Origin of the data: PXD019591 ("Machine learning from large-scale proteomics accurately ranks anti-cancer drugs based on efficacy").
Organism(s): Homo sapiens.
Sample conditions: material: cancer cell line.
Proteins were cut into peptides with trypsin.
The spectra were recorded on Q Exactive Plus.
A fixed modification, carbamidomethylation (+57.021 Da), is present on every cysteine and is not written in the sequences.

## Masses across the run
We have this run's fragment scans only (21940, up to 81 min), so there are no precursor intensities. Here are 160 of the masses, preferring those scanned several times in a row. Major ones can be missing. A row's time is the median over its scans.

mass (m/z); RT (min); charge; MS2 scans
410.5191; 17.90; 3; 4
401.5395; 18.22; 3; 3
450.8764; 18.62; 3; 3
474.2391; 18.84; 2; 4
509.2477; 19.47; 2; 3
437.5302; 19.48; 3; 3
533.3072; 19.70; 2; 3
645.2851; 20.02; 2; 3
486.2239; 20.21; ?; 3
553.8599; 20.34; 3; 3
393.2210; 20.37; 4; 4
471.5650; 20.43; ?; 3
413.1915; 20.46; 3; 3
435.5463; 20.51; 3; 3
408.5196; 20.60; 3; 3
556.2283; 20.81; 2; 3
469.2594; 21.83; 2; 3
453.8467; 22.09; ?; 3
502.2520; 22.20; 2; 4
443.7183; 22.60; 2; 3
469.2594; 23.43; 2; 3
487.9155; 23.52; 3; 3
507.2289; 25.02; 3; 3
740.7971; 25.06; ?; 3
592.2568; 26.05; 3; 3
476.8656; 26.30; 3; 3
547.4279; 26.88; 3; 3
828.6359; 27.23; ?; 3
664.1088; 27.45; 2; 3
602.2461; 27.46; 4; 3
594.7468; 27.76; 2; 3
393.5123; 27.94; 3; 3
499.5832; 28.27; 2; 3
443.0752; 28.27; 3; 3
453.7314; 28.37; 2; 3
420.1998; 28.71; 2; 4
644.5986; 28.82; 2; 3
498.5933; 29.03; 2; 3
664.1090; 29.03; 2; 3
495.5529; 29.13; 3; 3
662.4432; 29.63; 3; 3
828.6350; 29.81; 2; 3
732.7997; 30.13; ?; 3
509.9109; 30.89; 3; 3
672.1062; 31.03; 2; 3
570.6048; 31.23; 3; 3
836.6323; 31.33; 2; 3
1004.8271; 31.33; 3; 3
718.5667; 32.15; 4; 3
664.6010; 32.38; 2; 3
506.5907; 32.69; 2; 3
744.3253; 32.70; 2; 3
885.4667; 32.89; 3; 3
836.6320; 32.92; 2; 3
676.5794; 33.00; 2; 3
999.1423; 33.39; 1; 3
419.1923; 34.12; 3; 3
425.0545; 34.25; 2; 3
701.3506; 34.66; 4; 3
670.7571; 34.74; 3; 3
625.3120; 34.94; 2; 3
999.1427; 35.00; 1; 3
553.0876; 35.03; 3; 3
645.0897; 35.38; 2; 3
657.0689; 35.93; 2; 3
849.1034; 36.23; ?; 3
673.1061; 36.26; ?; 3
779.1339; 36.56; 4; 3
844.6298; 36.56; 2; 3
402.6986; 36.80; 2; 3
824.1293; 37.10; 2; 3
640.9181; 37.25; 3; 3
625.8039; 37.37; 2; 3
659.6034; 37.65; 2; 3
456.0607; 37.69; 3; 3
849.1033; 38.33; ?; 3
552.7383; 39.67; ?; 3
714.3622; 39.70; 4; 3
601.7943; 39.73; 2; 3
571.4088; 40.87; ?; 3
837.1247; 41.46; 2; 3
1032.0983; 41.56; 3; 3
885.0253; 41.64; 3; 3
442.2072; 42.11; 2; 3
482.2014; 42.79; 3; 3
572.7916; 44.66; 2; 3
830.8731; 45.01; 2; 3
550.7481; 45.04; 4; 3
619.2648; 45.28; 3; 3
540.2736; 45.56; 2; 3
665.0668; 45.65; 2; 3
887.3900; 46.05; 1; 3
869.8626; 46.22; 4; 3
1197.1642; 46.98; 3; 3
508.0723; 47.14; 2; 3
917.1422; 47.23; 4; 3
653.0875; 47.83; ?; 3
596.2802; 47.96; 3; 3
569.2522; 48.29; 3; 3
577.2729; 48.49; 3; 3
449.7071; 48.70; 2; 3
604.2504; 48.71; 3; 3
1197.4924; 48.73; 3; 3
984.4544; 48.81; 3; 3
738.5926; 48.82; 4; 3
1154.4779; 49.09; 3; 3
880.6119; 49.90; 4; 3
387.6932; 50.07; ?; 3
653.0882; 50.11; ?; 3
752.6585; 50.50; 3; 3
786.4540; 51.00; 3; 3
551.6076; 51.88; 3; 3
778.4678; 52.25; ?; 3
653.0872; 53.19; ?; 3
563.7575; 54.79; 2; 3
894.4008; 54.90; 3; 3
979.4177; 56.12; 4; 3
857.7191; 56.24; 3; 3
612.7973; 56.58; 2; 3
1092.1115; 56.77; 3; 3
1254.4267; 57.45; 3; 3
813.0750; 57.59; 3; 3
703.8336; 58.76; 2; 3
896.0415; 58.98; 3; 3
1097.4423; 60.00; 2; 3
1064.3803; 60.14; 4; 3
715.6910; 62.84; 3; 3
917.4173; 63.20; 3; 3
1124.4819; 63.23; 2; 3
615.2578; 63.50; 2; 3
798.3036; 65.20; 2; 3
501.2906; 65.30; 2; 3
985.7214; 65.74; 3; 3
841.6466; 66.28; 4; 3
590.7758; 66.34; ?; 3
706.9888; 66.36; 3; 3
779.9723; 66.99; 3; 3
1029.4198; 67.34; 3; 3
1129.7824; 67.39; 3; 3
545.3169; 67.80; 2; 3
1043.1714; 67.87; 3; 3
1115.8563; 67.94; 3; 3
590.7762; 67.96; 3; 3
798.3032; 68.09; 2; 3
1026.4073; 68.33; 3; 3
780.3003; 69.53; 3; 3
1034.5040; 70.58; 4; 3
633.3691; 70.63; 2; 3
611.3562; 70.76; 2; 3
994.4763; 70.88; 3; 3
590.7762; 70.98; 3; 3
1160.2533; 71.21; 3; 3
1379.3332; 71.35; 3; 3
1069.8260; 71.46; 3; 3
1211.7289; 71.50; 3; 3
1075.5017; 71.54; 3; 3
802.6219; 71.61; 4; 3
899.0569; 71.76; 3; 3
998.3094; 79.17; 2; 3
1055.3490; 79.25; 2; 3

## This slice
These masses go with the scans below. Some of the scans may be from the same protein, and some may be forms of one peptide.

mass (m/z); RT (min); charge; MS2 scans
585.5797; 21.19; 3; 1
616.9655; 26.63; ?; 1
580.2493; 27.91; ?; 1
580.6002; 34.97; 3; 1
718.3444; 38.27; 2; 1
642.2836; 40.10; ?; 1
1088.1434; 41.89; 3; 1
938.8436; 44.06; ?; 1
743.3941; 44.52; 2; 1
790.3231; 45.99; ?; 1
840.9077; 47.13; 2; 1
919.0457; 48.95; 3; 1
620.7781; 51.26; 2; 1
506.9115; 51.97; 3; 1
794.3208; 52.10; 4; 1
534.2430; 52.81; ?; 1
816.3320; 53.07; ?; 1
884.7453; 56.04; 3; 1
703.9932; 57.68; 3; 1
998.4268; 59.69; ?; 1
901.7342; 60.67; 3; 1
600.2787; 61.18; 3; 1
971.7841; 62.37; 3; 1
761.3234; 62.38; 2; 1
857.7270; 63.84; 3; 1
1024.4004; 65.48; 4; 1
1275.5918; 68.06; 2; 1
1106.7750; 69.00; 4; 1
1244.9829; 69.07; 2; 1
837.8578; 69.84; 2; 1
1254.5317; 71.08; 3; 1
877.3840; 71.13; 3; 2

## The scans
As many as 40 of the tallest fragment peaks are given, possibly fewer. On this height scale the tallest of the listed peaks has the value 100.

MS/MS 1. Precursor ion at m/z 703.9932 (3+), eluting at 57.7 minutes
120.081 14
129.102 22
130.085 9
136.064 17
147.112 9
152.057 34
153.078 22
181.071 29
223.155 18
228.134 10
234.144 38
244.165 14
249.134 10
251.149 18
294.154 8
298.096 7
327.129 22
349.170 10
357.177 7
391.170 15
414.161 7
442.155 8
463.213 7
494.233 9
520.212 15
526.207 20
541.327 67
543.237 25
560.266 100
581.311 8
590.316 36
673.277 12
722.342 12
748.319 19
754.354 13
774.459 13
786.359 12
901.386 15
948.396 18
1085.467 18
Interpretation: no reliable match

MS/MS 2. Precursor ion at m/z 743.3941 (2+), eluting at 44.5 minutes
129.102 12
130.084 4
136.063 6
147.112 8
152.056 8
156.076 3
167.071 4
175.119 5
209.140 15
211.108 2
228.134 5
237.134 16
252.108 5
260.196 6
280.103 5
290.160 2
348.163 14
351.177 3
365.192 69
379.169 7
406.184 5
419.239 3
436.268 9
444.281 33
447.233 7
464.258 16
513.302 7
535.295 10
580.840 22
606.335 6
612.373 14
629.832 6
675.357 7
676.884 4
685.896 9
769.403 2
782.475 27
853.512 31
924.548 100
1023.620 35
Interpretation: LNHVAAGLVS(ph)PSLK
Confidence: very high
Matched peaks:
y1-H2O 129.102
y1-NH3 130.084
y1 147.112
internal HV-CO 209.140
b2-NH3 211.108
b2 228.134
internal HV 237.134
internal NH 252.108
y2 260.196
b3-NH3 348.163
internal NHV 351.177
b3 365.192
a4 436.268
y4 444.281
b4-NH3 447.233
b4 464.258
y5-H3PO4 513.302
b5 535.295
y12-H3PO4(2+) 580.840
b6 606.335
y6-H3PO4 612.373
y12(2+) 629.832
y8-H3PO4 782.475
y9-H3PO4 853.512
y10-H3PO4 924.548
y11-H3PO4 1023.620

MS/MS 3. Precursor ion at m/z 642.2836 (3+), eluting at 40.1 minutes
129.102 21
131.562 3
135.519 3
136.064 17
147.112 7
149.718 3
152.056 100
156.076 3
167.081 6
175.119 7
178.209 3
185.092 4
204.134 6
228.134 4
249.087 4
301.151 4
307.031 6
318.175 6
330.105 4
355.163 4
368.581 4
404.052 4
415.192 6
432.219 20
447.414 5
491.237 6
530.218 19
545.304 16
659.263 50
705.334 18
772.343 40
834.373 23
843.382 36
Interpretation: EREDEIATM(ox)ECINNGK
Confidence: very high
Matched peaks:
y1-H2O 129.102
y1 147.112
y2 204.134
internal IN 228.134
internal TM(ox) 249.087
y3-NH3 301.151
y3 318.175
b3 415.192
y4 432.219
b4 530.218
y5 545.304
b5 659.263
y6 705.334
b6 772.343
y7 834.373
b7 843.382

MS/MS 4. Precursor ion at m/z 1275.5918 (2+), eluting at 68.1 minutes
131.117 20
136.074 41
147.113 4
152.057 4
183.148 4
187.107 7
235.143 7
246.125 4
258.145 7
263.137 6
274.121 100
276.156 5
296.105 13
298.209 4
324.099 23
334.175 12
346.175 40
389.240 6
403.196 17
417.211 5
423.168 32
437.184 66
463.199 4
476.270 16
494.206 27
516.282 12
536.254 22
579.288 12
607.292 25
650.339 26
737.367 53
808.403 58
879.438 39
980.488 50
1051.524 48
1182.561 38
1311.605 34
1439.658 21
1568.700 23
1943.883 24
Interpretation: LCYVALDFEQEMATAASSSSLEK
Confidence: very high
Matched peaks:
immonium Y 136.074
y1 147.113
internal YV-CO 235.143
a2 246.125
y2-H2O 258.145
internal YV 263.137
b2 274.121
y2 276.156
internal CY-CO 296.105
internal CY 324.099
internal YVA 334.175
y3 389.240
internal CYV 423.168
b3 437.184
y4 476.270
internal CYVA 494.206
b4 536.254
b5 607.292
y6 650.339
y7 737.367
y8 808.403
y9 879.438
y10 980.488
y11 1051.524
y12 1182.561
y13 1311.605
y14 1439.658
y15 1568.700
y18 1943.883

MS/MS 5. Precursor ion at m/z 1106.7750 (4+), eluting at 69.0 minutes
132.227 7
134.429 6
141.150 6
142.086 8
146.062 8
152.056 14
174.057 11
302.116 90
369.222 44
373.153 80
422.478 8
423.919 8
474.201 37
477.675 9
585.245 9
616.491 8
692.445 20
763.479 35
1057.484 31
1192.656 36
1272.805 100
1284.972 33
Interpretation: no reliable match

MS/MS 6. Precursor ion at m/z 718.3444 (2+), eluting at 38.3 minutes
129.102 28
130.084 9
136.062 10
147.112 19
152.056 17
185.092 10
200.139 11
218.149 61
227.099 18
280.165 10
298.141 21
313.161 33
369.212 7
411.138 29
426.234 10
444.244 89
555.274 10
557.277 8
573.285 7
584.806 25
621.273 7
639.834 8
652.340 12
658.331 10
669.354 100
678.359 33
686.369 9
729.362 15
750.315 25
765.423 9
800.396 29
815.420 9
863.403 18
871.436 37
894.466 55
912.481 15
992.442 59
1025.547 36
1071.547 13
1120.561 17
Interpretation: SRS(ph)PLELEPEAK
Confidence: high
Lower-ranked matches: S(ph)RSPLELEPEAK, very low
The doubt is over which residue is modified.
Matched peaks (first sequence):
y1-H2O 129.102
y1-NH3 130.084
y1 147.112
y2-H2O 200.139
y2 218.149
internal PEA 298.141
b3-H3PO4 313.161
b3 411.138
y4-H2O 426.234
y4 444.244
y5-H2O 555.274
y5 573.285
b5 621.273
b6-H3PO4 652.340
p-H3PO4(2+) 669.354
y6 686.369
b6 750.315
b7-H3PO4 765.423
b7 863.403
b8-H3PO4 894.466
b8 992.442
y9 1025.547
b10-H3PO4 1120.561

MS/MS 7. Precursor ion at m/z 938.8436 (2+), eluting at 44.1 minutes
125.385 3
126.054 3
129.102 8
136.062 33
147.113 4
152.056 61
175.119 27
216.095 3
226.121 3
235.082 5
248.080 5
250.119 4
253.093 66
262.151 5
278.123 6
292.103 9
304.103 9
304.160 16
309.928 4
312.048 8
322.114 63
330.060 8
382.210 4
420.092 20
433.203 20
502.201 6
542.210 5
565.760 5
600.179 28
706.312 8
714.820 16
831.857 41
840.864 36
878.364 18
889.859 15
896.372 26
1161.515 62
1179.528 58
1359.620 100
Interpretation: DHS(ph)PT(ph)PSVFNSDEER
Confidence: high
Lower-ranked matches: DHS(ph)PTPS(ph)VFNSDEER, very low
The doubt is over which residue is modified.
Matched peaks (first sequence):
y1 175.119
b2-H2O 235.082
b2 253.093
y2 304.160
b3-H3PO4 322.114
b3 420.092
y3 433.203
b5-H3PO4 600.179
y7-H2O 878.364
p-H3PO4(2+) 889.859
y7 896.372
y10-H2O 1161.515
y10 1179.528
y12-H3PO4 1359.620

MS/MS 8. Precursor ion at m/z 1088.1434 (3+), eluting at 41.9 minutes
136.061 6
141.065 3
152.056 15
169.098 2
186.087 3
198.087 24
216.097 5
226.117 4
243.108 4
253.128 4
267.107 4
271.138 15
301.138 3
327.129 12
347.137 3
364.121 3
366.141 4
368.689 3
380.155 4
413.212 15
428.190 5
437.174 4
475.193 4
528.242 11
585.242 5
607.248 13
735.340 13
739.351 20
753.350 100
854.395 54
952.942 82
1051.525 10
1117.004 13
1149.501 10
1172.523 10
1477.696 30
Interpretation: GTGMQGASIQGGSQPGGFS(ph)PGQNQVTPQDHEK
Confidence: high
Matched peaks:
b2-H2O 141.065
internal QG 186.087
b3-H2O 198.087
b3 216.097
internal QP 226.117
internal QN 243.108
internal HE 267.107
b4 347.137
y3 413.212
internal GQNQ 428.190
b5 475.193
y4 528.242
b7-H2O 585.242
internal PQDHE 607.248
y6-H2O 735.340
y13(2+) 739.351
y6 753.350
y7 854.395
y18-H3PO4(2+) 952.942
y13 1477.696

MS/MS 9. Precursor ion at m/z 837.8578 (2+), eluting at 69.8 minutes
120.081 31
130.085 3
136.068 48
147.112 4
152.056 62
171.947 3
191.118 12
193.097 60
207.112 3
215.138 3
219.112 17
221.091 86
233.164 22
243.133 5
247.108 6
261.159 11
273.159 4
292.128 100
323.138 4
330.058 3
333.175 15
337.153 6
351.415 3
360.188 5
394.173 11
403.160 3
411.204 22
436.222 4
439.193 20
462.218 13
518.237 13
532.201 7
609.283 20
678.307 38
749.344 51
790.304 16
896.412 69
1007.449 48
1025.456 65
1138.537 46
Interpretation: GYAFIEFAS(ph)FEDAK
Confidence: very high
Matched peaks:
immonium F 120.081
y1-NH3 130.085
y1 147.112
internal AF-CO 191.118
a2 193.097
internal IE-CO 215.138
internal AF 219.112
b2 221.091
internal FI-CO 233.164
internal IE 243.133
internal FI 261.159
b3 292.128
y3 333.175
a4 411.204
b4 439.193
y4 462.218
y5 609.283
y6-H3PO4 678.307
y7-H3PO4 749.344
y8-H3PO4 896.412
y9-H3PO4 1025.456
y10-H3PO4 1138.537

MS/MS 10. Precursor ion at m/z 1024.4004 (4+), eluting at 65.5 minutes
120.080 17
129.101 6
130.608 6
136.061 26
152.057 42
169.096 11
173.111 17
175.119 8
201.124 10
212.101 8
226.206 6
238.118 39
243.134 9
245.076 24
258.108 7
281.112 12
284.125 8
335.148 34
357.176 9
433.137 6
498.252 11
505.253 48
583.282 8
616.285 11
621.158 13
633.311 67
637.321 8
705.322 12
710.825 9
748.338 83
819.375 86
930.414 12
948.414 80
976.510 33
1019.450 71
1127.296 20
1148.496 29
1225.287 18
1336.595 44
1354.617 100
Interpretation: EAPERPSLEDTEPSDS(ph)GDEMMDPAS(ph)LEAEADQGLCR
Confidence: very low
Lower-ranked matches: EAPERPSLEDTEPS(ph)DSGDEMMDPAS(ph)LEAEADQGLCR, very low; EAPERPSLEDTEPS(ph)DS(ph)GDEMMDPASLEAEADQGLCR, very low; EAPERPS(ph)LEDTEPSDSGDEMMDPAS(ph)LEAEADQGLCR, very low
The doubt is over which residue is modified.
Matched peaks (first sequence):
internal AP 169.096
y1 175.119
internal SL 201.124
internal LE 243.134
internal ED 245.076
internal DPA 284.125
y2 335.148
internal GDEM 433.137
y4 505.253
b5 583.282
y5-NH3 616.285
y5 633.311
y6 748.338
y7 819.375
y8-H2O 930.414
y8 948.414
y9 1019.450
y10 1148.496
b12-H2O 1336.595
b12 1354.617

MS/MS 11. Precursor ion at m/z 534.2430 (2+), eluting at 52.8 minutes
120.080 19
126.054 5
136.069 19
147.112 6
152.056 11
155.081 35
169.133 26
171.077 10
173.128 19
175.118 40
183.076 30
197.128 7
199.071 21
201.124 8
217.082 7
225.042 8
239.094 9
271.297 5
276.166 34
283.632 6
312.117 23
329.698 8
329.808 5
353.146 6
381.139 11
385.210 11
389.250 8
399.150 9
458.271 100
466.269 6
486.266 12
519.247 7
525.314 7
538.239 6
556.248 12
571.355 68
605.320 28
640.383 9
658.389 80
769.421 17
Interpretation: (pyro)-QAESLS(ph)LTR
Confidence: very high
Matched peaks:
a2 155.081
internal SL-CO 173.128
y1 175.118
b2 183.076
internal ES-H2O 199.071
internal SL 201.124
internal ES 217.082
y2 276.166
b3 312.117
y6-H3PO4(2+) 329.698
b4-H2O 381.139
y3 389.250
b4 399.150
y4-H3PO4 458.271
y4-H2O 538.239
y4 556.248
y5-H3PO4 571.355
y6-H3PO4 658.389

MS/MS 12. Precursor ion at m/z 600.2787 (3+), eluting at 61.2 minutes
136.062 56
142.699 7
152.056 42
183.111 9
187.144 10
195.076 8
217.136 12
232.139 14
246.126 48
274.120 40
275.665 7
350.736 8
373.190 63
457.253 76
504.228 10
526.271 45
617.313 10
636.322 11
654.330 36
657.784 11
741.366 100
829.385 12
Interpretation: CLVMLETLSQS(ph)PQGR
Confidence: very high
Matched peaks:
y2 232.139
a2 246.126
b2 274.120
b3 373.190
y4 457.253
b4 504.228
y5-H3PO4 526.271
b5 617.313
y6-H3PO4 654.330
y7-H3PO4 741.366
b7-H2O 829.385

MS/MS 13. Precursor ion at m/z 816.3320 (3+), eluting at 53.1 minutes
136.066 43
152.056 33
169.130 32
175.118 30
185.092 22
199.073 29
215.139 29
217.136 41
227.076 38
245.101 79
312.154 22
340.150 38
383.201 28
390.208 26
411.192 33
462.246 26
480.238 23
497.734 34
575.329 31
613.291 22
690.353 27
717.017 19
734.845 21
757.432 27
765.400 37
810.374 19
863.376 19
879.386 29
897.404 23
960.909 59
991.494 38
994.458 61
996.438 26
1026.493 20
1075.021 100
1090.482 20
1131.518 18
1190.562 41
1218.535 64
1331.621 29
Interpretation: EDLAYCEHLSDS(ph)QEDITWR
Confidence: high
Lower-ranked matches: EDLAYCEHLS(ph)DSQEDITWR, very low
The doubt is over which residue is modified.
Matched peaks (first sequence):
y1 175.118
b3-H2O 340.150
b4-H2O 411.192
y3 462.246
y4 575.329
y5 690.353
y12-H3PO4(2+) 734.845
y14-H3PO4(2+) 879.386
y15-H3PO4(2+) 960.909
y16-H3PO4(2+) 996.438
y9-H3PO4 1131.518
y10-H3PO4 1218.535
y11-H3PO4 1331.621

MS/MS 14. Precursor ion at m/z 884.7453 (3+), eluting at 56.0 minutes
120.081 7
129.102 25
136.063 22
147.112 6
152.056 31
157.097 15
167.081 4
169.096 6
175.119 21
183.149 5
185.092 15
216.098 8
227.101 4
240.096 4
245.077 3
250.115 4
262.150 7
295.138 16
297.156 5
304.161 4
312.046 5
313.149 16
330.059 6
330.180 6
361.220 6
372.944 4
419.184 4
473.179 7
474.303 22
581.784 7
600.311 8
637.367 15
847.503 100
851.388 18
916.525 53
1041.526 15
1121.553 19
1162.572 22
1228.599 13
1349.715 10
Interpretation: PSQCSEFIQQSSMKS(ph)PLYLVSR
Confidence: high
Matched peaks:
immonium F 120.081
a2 157.097
b2-H2O 167.081
y1 175.119
b2 185.092
internal SQ 216.098
y2 262.150
b3-H2O 295.138
b3 313.149
y3 361.220
b4 473.179
y4 474.303
y5 637.367
y7 847.503
y8-H3PO4 916.525
y19-H3PO4(2+) 1121.553
y12-H3PO4 1349.715

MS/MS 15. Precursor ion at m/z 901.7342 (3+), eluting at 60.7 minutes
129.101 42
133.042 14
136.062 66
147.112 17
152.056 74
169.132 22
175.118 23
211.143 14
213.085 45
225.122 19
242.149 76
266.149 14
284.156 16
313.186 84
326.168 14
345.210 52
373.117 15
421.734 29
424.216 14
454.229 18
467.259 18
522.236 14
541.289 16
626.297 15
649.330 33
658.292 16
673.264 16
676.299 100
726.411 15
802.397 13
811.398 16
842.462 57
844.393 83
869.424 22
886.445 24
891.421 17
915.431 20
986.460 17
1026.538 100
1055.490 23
Interpretation: IQALQTACPDLQLS(ph)AAS(ph)VGNCPTK
Confidence: high
Matched peaks:
y1-H2O 129.101
immonium C(cam) 133.042
y1 147.112
internal PD 213.085
b2-NH3 225.122
b2 242.149
b3 313.186
internal PDL 326.168
y3 345.210
internal CPD 373.117
internal PDLQ 454.229
y6-H2O 658.292
y6 676.299
b7 726.411
y8-H3PO4 844.393
b8-NH3 869.424
b8 886.445
y9-H3PO4 915.431
y10-H3PO4 986.460

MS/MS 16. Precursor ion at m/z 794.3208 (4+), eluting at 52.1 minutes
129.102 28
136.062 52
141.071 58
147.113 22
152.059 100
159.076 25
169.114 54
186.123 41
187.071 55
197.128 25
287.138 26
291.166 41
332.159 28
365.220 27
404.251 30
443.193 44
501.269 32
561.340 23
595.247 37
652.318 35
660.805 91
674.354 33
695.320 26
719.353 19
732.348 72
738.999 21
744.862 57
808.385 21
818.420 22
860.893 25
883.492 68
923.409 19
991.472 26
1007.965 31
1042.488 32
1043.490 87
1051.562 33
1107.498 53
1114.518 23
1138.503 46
Interpretation: ADEESDSQMS(ph)PSHSSTDDHSNWFIIGSK
Confidence: moderate
Lower-ranked matches: ADEES(ph)DSQMSPSHSSTDDHSNWFIIGSK, very low; ADEESDS(ph)QMSPSHSSTDDHSNWFIIGSK, very low
The doubt is over which residue is modified.
Matched peaks (first sequence):
y1-H2O 129.102
y1 147.113
a2 159.076
b2 187.071
y3 291.166
y4 404.251
y11(2+) 652.318
y18(2+) 1007.965
y9 1051.562

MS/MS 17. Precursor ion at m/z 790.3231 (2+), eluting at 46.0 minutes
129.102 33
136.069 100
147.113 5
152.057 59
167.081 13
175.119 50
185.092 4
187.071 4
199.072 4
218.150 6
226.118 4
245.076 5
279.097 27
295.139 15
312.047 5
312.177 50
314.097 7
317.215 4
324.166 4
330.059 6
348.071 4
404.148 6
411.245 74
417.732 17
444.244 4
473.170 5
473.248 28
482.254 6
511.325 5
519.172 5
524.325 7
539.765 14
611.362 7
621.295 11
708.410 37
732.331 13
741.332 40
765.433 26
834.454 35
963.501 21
Interpretation: (pyro)-QEYDES(ph)GPSIVHR
Confidence: very high
Matched peaks:
internal PS-H2O 167.081
y1 175.119
internal PS 185.092
internal DE 245.076
internal YD 279.097
y2 312.177
b3 404.148
y3 411.245
y8-H3PO4(2+) 417.732
y9-H3PO4(2+) 482.254
b4 519.172
y4 524.325
y10-H3PO4(2+) 539.765
y5 611.362
y11-H3PO4(2+) 621.295
y6 708.410
p-H3PO4(2+) 741.332
y7 765.433
y8-H3PO4 834.454
y9-H3PO4 963.501

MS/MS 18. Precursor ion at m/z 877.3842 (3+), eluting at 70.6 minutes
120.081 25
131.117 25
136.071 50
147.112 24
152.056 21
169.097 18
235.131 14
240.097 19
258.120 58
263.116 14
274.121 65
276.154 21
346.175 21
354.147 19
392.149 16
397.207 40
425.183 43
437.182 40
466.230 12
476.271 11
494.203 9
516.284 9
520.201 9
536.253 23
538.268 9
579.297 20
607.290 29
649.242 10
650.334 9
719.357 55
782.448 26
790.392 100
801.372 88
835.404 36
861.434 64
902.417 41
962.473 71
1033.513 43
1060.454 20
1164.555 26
Against scan 4, the neutral mass is about 79.96 Da heavier. Recurring here: scan 4's b2, b3, b4, b5, y1, y2, y4 and y6. Shifted by that mass: scan 4's y10 to 1060.454.
Interpretation: LCYVALDFEQEMATAAS(ph)SSSLEK
Confidence: high
Lower-ranked matches: LCYVALDFEQEMATAASS(ph)SSLEK, very low
The doubt is over which residue is modified.
Matched peaks (first sequence):
immonium F 120.081
y1 147.112
b2 274.121
y2 276.154
b3 437.182
y4 476.271
internal CYVA 494.203
internal DFEQ 520.201
b4 536.253
a5 579.297
b5 607.290
y6 650.334
y7-H3PO4 719.357
y8-H3PO4 790.392
b7 835.404
y9-H3PO4 861.434
y10-H3PO4 962.473
y11-H3PO4 1033.513
y10 1060.454
y12-H3PO4 1164.555

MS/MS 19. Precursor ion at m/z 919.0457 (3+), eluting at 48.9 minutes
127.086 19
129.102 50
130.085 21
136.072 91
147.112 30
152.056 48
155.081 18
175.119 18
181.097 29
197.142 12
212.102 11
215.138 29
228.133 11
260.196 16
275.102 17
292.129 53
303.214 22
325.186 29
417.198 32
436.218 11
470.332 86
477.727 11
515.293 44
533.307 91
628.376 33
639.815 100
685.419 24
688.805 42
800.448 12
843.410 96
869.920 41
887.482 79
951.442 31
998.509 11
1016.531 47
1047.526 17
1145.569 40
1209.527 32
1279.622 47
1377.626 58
Interpretation: YQKLPS(ph)DEDES(ph)GTEESDNTPLLK
Confidence: high
Matched peaks:
y1-H2O 129.102
y1-NH3 130.085
y1 147.112
y2 260.196
b2-NH3 275.102
b2 292.129
y4 470.332
b4-H2O 515.293
b4 533.307
y6 685.419
y7 800.448
y8 887.482
y9-H2O 998.509
y9 1016.531
y10 1145.569

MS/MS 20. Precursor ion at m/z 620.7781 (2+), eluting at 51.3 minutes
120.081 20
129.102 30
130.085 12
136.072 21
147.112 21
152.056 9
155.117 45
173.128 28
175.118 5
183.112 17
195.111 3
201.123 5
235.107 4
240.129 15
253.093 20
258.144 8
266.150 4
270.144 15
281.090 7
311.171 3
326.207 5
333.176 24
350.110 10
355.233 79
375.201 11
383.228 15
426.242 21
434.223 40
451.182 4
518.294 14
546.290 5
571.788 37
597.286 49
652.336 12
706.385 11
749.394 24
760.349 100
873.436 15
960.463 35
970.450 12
Interpretation: S(ph)ISLYYTGEK
Confidence: very high
Matched peaks:
y1-H2O 129.102
y1-NH3 130.085
y1 147.112
internal IS-CO 173.128
b2-H3PO4 183.112
internal IS 201.123
a2 253.093
y2-H2O 258.144
b3-H3PO4 270.144
b2 281.090
y3 333.176
b3-H2O 350.110
b4-H3PO4 383.228
y4 434.223
internal YTGE 451.182
b5-H3PO4 546.290
p-H3PO4(2+) 571.788
y5 597.286
y6 760.349
y7 873.436
y8 960.463

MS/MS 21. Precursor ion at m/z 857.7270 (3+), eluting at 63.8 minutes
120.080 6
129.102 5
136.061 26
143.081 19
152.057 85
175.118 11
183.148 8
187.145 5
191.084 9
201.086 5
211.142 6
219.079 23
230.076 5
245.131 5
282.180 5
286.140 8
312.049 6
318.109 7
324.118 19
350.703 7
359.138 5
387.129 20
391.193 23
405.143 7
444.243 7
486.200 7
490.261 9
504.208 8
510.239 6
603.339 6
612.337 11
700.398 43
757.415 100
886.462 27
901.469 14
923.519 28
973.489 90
Interpretation: SMADVLGDGGNSS(ph)LTISEGPIVSER
Confidence: very low
Lower-ranked matches: SMADVLGDGGNSSLT(ph)ISEGPIVSER, very low; SMADVLGDGGNS(ph)SLTISEGPIVSER, very low
The doubt is over which residue is modified.
Matched peaks (first sequence):
y1 175.118
internal PI-CO 183.148
a2 191.084
internal PI 211.142
b2 219.079
internal GDG 230.076
internal ADV 286.140
internal MAD 318.109
y6(2+) 350.703
b4-H2O 387.129
y3 391.193
b4 405.143
b5-H2O 486.200
y4 490.261
b5 504.208
y5 603.339
y6 700.398
y7 757.415
y8 886.462
y9 973.489

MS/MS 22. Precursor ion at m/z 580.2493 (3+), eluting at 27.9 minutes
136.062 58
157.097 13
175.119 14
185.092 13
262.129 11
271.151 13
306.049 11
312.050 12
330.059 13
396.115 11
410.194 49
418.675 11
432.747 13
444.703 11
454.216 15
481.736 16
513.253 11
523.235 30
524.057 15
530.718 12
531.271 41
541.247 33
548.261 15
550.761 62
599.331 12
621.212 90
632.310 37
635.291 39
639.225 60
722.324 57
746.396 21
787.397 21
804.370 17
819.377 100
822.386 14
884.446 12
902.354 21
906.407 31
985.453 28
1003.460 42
Interpretation: RNS(ph)NSPPSPSSMNQR
Confidence: very high
Matched peaks:
internal SP-CO 157.097
y1 175.119
internal SP 185.092
b2 271.151
y7(2+) 410.194
y8-H2O(2+) 444.703
b4-H3PO4 454.216
b5-H3PO4 541.247
y4 548.261
y10(2+) 550.761
b5-H2O 621.212
y5 635.291
b5 639.225
y6 722.324
y7 819.377
b8-H3PO4 822.386
b8-H2O 902.354
y8 906.407
y9-H2O 985.453
y9 1003.460

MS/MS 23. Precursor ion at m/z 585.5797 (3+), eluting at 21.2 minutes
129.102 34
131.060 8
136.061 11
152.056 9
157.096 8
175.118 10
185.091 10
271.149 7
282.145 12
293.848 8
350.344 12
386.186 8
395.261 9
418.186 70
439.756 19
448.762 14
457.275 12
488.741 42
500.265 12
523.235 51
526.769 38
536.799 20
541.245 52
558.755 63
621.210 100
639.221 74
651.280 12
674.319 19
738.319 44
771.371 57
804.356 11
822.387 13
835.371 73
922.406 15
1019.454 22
Against scan 22, the neutral mass is about 15.99 Da heavier. The peaks in common include scan 22's b2, b5 and y1. Shifted by that mass, divided by the ion's charge: scan 22's y5 to 651.280, y6 to 738.319, y7 to 835.371, y7(2+) to 418.186, y8 to 922.406.
Interpretation: RNS(ph)NSPPSPSSM(ox)NQR
Confidence: high
Lower-ranked matches: RNSNS(ph)PPSPSSM(ox)NQR, very low
The doubt is over which residue is modified.
Matched peaks (first sequence):
internal SP-CO 157.096
y1 175.118
internal SP 185.091
b2 271.149
internal SPP 282.145
y7-CH4SO(2+) 386.186
y7(2+) 418.186
b5-H3PO4 541.245
y10(2+) 558.755
b5-H2O 621.210
b5 639.221
y5 651.280
y6-CH4SO 674.319
y6 738.319
y7-CH4SO 771.371
b8-H3PO4 822.387
y7 835.371
y8 922.406
y9 1019.454

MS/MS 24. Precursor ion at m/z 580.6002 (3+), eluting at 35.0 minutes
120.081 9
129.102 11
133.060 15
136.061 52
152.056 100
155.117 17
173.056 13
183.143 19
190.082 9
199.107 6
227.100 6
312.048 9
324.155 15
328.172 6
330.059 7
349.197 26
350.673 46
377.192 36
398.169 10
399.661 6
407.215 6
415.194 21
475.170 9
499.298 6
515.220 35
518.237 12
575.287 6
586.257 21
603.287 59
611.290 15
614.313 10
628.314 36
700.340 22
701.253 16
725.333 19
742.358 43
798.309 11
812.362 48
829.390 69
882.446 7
Interpretation: S(ph)LGHPEPLSNGRPQGN
Confidence: very high
Matched peaks:
y1 133.060
y2-NH3 173.056
y2 190.082
internal PEP 324.155
internal NGR 328.172
b7-H3PO4(2+) 350.673
b4-H3PO4 377.192
y4-NH3 398.169
b7(2+) 399.661
b8-H3PO4(2+) 407.215
y4 415.194
b4 475.170
b6-H3PO4 603.287
y6-NH3 611.290
b12-H3PO4(2+) 614.313
y6 628.314
b7-H3PO4 700.340
y7-NH3 725.333
y7 742.358
b7 798.309
y8-NH3 812.362
y8 829.390

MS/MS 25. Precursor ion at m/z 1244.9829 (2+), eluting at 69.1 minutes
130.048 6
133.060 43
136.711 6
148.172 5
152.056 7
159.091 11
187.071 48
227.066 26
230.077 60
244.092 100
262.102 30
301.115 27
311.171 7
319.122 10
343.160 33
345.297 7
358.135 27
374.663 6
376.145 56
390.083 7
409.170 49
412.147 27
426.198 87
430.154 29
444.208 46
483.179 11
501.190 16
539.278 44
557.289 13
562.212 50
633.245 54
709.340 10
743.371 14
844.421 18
Interpretation: DNLTLWTSDT(ph)QGDEAEAGEGGEN
Confidence: low
Lower-ranked matches: DNLTLWTS(ph)DTQGDEAEAGEGGEN, very low
The doubt is over which residue is modified.
Matched peaks (first sequence):
y1 133.060
immonium W 159.091
internal GE 187.071
b2 230.077
y2-H2O 244.092
y2 262.102
y3-H2O 301.115
y3 319.122
b3 343.160
y4-H2O 358.135
y4 376.145
b4-H2O 426.198
internal QGDE 430.154
b4 444.208
b5-H2O 539.278
b5 557.289
y6 562.212
y7 633.245
b6 743.371
b7 844.421

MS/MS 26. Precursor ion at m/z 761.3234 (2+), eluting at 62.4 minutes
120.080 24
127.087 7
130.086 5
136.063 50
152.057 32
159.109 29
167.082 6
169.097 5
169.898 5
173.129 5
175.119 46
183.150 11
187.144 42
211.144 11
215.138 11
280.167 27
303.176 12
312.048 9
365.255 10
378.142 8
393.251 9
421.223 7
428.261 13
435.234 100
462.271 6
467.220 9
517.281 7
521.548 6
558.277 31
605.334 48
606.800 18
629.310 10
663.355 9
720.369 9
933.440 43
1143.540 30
Interpretation: LPS(ph)LSGS(ph)DGIPYR
Confidence: low
Lower-ranked matches: LPS(ph)LS(ph)GSDGIPYR, low
The doubt is over which residue is modified.
Matched peaks (first sequence):
y1 175.119
a2 183.150
b2 211.144
b3-H3PO4 280.167
b3 378.142
b4-H3PO4 393.251
y3 435.234
y9-H3PO4(2+) 467.220
y5 605.334
y6 720.369
y9-H3PO4 933.440

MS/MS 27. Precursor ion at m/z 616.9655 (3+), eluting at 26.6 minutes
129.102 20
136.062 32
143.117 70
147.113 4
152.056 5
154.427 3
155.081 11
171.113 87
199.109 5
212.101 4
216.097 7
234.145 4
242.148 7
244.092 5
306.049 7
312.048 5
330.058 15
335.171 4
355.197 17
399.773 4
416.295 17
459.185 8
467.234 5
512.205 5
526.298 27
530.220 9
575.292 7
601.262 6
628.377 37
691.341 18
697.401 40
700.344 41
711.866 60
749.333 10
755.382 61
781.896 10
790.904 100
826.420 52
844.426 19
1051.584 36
Interpretation: VAASGAQDPEKS(ph)PDRLK
Confidence: very high
Matched peaks:
y1-H2O 129.102
a2 143.117
y1 147.113
b2 171.113
internal ASG 216.097
b3 242.148
internal QD 244.092
internal PEK 355.197
y3 416.295
y9-H3PO4(2+) 526.298
y9(2+) 575.292
y5 628.377
y6-H3PO4 697.401
y13-H3PO4(2+) 711.866
y14-H3PO4(2+) 755.382
y15-H3PO4(2+) 790.904
y16-H3PO4(2+) 826.420
y9-H3PO4 1051.584

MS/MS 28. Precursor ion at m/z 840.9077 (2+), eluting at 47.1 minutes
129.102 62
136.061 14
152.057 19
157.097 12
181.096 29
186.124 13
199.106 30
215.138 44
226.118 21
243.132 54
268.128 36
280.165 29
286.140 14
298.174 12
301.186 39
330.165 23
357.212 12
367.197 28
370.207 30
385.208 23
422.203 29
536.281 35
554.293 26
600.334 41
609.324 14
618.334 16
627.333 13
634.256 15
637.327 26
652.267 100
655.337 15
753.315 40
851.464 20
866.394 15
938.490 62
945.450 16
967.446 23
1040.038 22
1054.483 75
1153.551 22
Interpretation: LESPTVSTLTPSS(ph)PGK
Confidence: very high
Matched peaks:
y1-H2O 129.102
internal PT-H2O 181.096
y2-H2O 186.124
internal PT 199.106
a2 215.138
b2 243.132
internal SPT-H2O 268.128
internal PTV-H2O 280.165
internal SPT 286.140
internal PTV 298.174
y3 301.186
b3 330.165
y4-H3PO4 370.207
internal SPTV 385.208
y6-H3PO4 554.293
b6-H2O 609.324
b6 627.333
y6-H2O 634.256
y6 652.267
y7-H3PO4 655.337
y7 753.315
y8 866.394
y9 967.446
y10 1054.483
y11 1153.551

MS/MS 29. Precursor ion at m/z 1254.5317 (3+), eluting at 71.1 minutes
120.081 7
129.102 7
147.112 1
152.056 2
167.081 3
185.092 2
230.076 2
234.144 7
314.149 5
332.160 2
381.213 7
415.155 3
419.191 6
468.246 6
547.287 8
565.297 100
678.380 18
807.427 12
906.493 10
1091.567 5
Interpretation: VEKDYNDLFDGDDMS(ph)NAGDFLNDNAVEIPSFSK
Confidence: moderate
Lower-ranked matches: VEKDY(ph)NDLFDGDDMSNAGDFLNDNAVEIPSFSK, very low
The doubt is over which residue is modified.
Matched peaks (first sequence):
immonium F 120.081
y1-H2O 129.102
y1 147.112
internal PS-H2O 167.081
internal PS 185.092
internal ND 230.076
y2 234.144
internal PSF-H2O 314.149
internal PSF 332.160
y3 381.213
internal NDNA 415.155
internal PSFS 419.191
y4 468.246
y5-H2O 547.287
y5 565.297
y6 678.380
y7 807.427
y8 906.493
y10 1091.567

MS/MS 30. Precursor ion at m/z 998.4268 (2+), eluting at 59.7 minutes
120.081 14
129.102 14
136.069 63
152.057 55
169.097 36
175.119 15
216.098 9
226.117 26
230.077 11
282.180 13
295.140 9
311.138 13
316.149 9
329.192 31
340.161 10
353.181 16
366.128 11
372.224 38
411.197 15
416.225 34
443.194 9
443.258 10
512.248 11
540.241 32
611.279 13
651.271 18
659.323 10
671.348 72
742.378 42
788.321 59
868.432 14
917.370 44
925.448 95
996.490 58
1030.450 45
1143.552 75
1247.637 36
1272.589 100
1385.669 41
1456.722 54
Interpretation: ISDYFEFAGGS(ph)APGTSPGR
Confidence: very high
Matched peaks:
immonium F 120.081
internal AP 169.097
y1 175.119
internal APG 226.117
internal YF 311.138
b3 316.149
y3 329.192
internal SDY 366.128
y4 416.225
y7 671.348
y8 742.378
y10-H3PO4 868.432
y11-H3PO4 925.448
y12-H3PO4 996.490
b9 1030.450
y13-H3PO4 1143.552
y14-H3PO4 1272.589

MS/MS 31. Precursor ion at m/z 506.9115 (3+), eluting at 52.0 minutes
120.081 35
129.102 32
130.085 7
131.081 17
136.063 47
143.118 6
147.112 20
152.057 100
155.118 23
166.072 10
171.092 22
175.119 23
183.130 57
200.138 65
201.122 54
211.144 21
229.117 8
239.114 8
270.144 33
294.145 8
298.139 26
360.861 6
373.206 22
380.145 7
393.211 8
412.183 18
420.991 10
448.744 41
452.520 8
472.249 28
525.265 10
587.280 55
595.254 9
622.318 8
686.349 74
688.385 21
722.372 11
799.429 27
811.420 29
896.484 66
Interpretation: NLDS(ph)LPLVDTHSK
Confidence: very high
Matched peaks:
y1-H2O 129.102
y1-NH3 130.085
y1 147.112
a2 200.138
y5(2+) 294.145
b4-H3PO4 412.183
y8(2+) 448.744
y4 472.249
b5-H3PO4 525.265
y5 587.280
b6-H3PO4 622.318
y6 686.349
y7 799.429
y8 896.484

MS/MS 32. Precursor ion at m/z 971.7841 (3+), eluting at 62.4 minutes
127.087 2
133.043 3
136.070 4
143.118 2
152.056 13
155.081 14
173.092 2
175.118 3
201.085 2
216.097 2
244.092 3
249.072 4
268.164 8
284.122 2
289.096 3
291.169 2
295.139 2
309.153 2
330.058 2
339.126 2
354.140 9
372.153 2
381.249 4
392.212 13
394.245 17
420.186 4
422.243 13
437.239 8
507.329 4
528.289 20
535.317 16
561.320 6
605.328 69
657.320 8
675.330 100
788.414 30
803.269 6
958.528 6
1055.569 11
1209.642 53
Interpretation: QSPPLEVS(ph)DGEADGLEPGPGLLPGETGSK
Confidence: low
Lower-ranked matches: QS(ph)PPLEVSDGEADGLEPGPGLLPGETGSK, low
The doubt is over which residue is modified.
Matched peaks (first sequence):
internal PG-CO 127.087
internal PG 155.081
internal EA-CO 173.092
internal EA 201.085
b2 216.097
internal ADG 244.092
internal PGL 268.164
internal EPG 284.122
y3 291.169
b3-H2O 295.139
internal PGPG 309.153
internal PGLL 381.249
y4 392.212
internal PPLE 437.239
y11(2+) 528.289
y13(2+) 605.328
y7-H2O 657.320
y7 675.330
y8 788.414
y10 958.528
y11 1055.569
y13 1209.642

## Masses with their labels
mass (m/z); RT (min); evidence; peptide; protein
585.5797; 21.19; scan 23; RNS(ph)NSPPSPSSM(ox)NQR (site uncertain); IRF2BP2
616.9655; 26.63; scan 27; VAASGAQDPEKS(ph)PDRLK; CSPP1
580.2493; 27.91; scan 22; RNS(ph)NSPPSPSSMNQR; IRF2BP2
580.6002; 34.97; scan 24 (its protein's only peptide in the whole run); S(ph)LGHPEPLSNGRPQGN; PSEN1 (rests on one peptide)
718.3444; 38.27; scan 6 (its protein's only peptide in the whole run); SRS(ph)PLELEPEAK (site uncertain); DDB2 (rests on one peptide)
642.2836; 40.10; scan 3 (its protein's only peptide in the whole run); EREDEIATM(ox)ECINNGK; ALDH9A1 (rests on one peptide)
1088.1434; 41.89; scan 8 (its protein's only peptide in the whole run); GTGMQGASIQGGSQPGGFS(ph)PGQNQVTPQDHEK; CSTF2 (rests on one peptide)
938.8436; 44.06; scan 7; DHS(ph)PT(ph)PSVFNSDEER (site uncertain); FIP1L1
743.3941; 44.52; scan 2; LNHVAAGLVS(ph)PSLK; SRSF11
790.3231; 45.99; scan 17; (pyro)-QEYDES(ph)GPSIVHR; ACTG1 (or a close relative)
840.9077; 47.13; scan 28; LESPTVSTLTPSS(ph)PGK; PYCR2
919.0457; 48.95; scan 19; YQKLPS(ph)DEDES(ph)GTEESDNTPLLK; KIDINS220
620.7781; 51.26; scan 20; S(ph)ISLYYTGEK; NCL
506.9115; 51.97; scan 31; NLDS(ph)LPLVDTHSK; VIM
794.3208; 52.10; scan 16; ADEESDSQMS(ph)PSHSSTDDHSNWFIIGSK (site uncertain); SUPT20H
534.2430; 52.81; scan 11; (pyro)-QAESLS(ph)LTR; PCM1
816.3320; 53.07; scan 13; EDLAYCEHLSDS(ph)QEDITWR (site uncertain); BAZ2A
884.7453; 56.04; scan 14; PSQCSEFIQQSSMKS(ph)PLYLVSR; AHCTF1
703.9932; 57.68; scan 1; unknown; -
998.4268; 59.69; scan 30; ISDYFEFAGGS(ph)APGTSPGR; TLK2
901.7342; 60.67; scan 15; IQALQTACPDLQLS(ph)AAS(ph)VGNCPTK; PCM1
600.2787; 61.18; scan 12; CLVMLETLSQS(ph)PQGR; PCBP1
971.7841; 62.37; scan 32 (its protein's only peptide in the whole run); QSPPLEVS(ph)DGEADGLEPGPGLLPGETGSK (site uncertain); SPI1 (rests on one peptide)
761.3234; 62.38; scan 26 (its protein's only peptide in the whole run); LPS(ph)LSGS(ph)DGIPYR (site uncertain); EPHA1 (rests on one peptide)
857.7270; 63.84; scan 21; SMADVLGDGGNSS(ph)LTISEGPIVSER (site uncertain); AHCTF1
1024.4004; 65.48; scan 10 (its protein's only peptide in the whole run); EAPERPSLEDTEPSDS(ph)GDEMMDPAS(ph)LEAEADQGLCR (only a guess); NSMCE4A, if the peptide is right (rests on one peptide)
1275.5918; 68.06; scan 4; LCYVALDFEQEMATAASSSSLEK; ACTG1 (or a close relative)
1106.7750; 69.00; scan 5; unknown; -
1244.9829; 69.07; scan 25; DNLTLWTSDT(ph)QGDEAEAGEGGEN (site uncertain); YWHAZ
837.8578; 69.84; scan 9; GYAFIEFAS(ph)FEDAK; NCL
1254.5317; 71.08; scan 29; VEKDYNDLFDGDDMS(ph)NAGDFLNDNAVEIPSFSK (site uncertain); WDHD1
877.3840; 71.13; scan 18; LCYVALDFEQEMATAAS(ph)SSSLEK (site uncertain); ACTG1 (or a close relative)

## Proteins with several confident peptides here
- Scans 4, 17 and 18: 2 peptides of Actin, cytoplasmic 2 (ACTG1, P63261). These scans cover residues 216-238 and 360-372 of its 375 residues. Each could also come from a close relative.
- Scans 9 and 20: 2 peptides of Nucleolin (NCL, P19338). These scans cover residues 458-467 and 524-537 of its 710 residues.
- Scans 11 and 15: 2 peptides of Pericentriolar material 1 protein (PCM1, Q15154). These scans cover residues 367-375 and 763-786 of its 2024 residues.
- Scans 14 and 21: 2 peptides of Protein ELYS (AHCTF1, Q8WYP5). These scans cover residues 1128-1149 and 1452-1476 of its 2266 residues.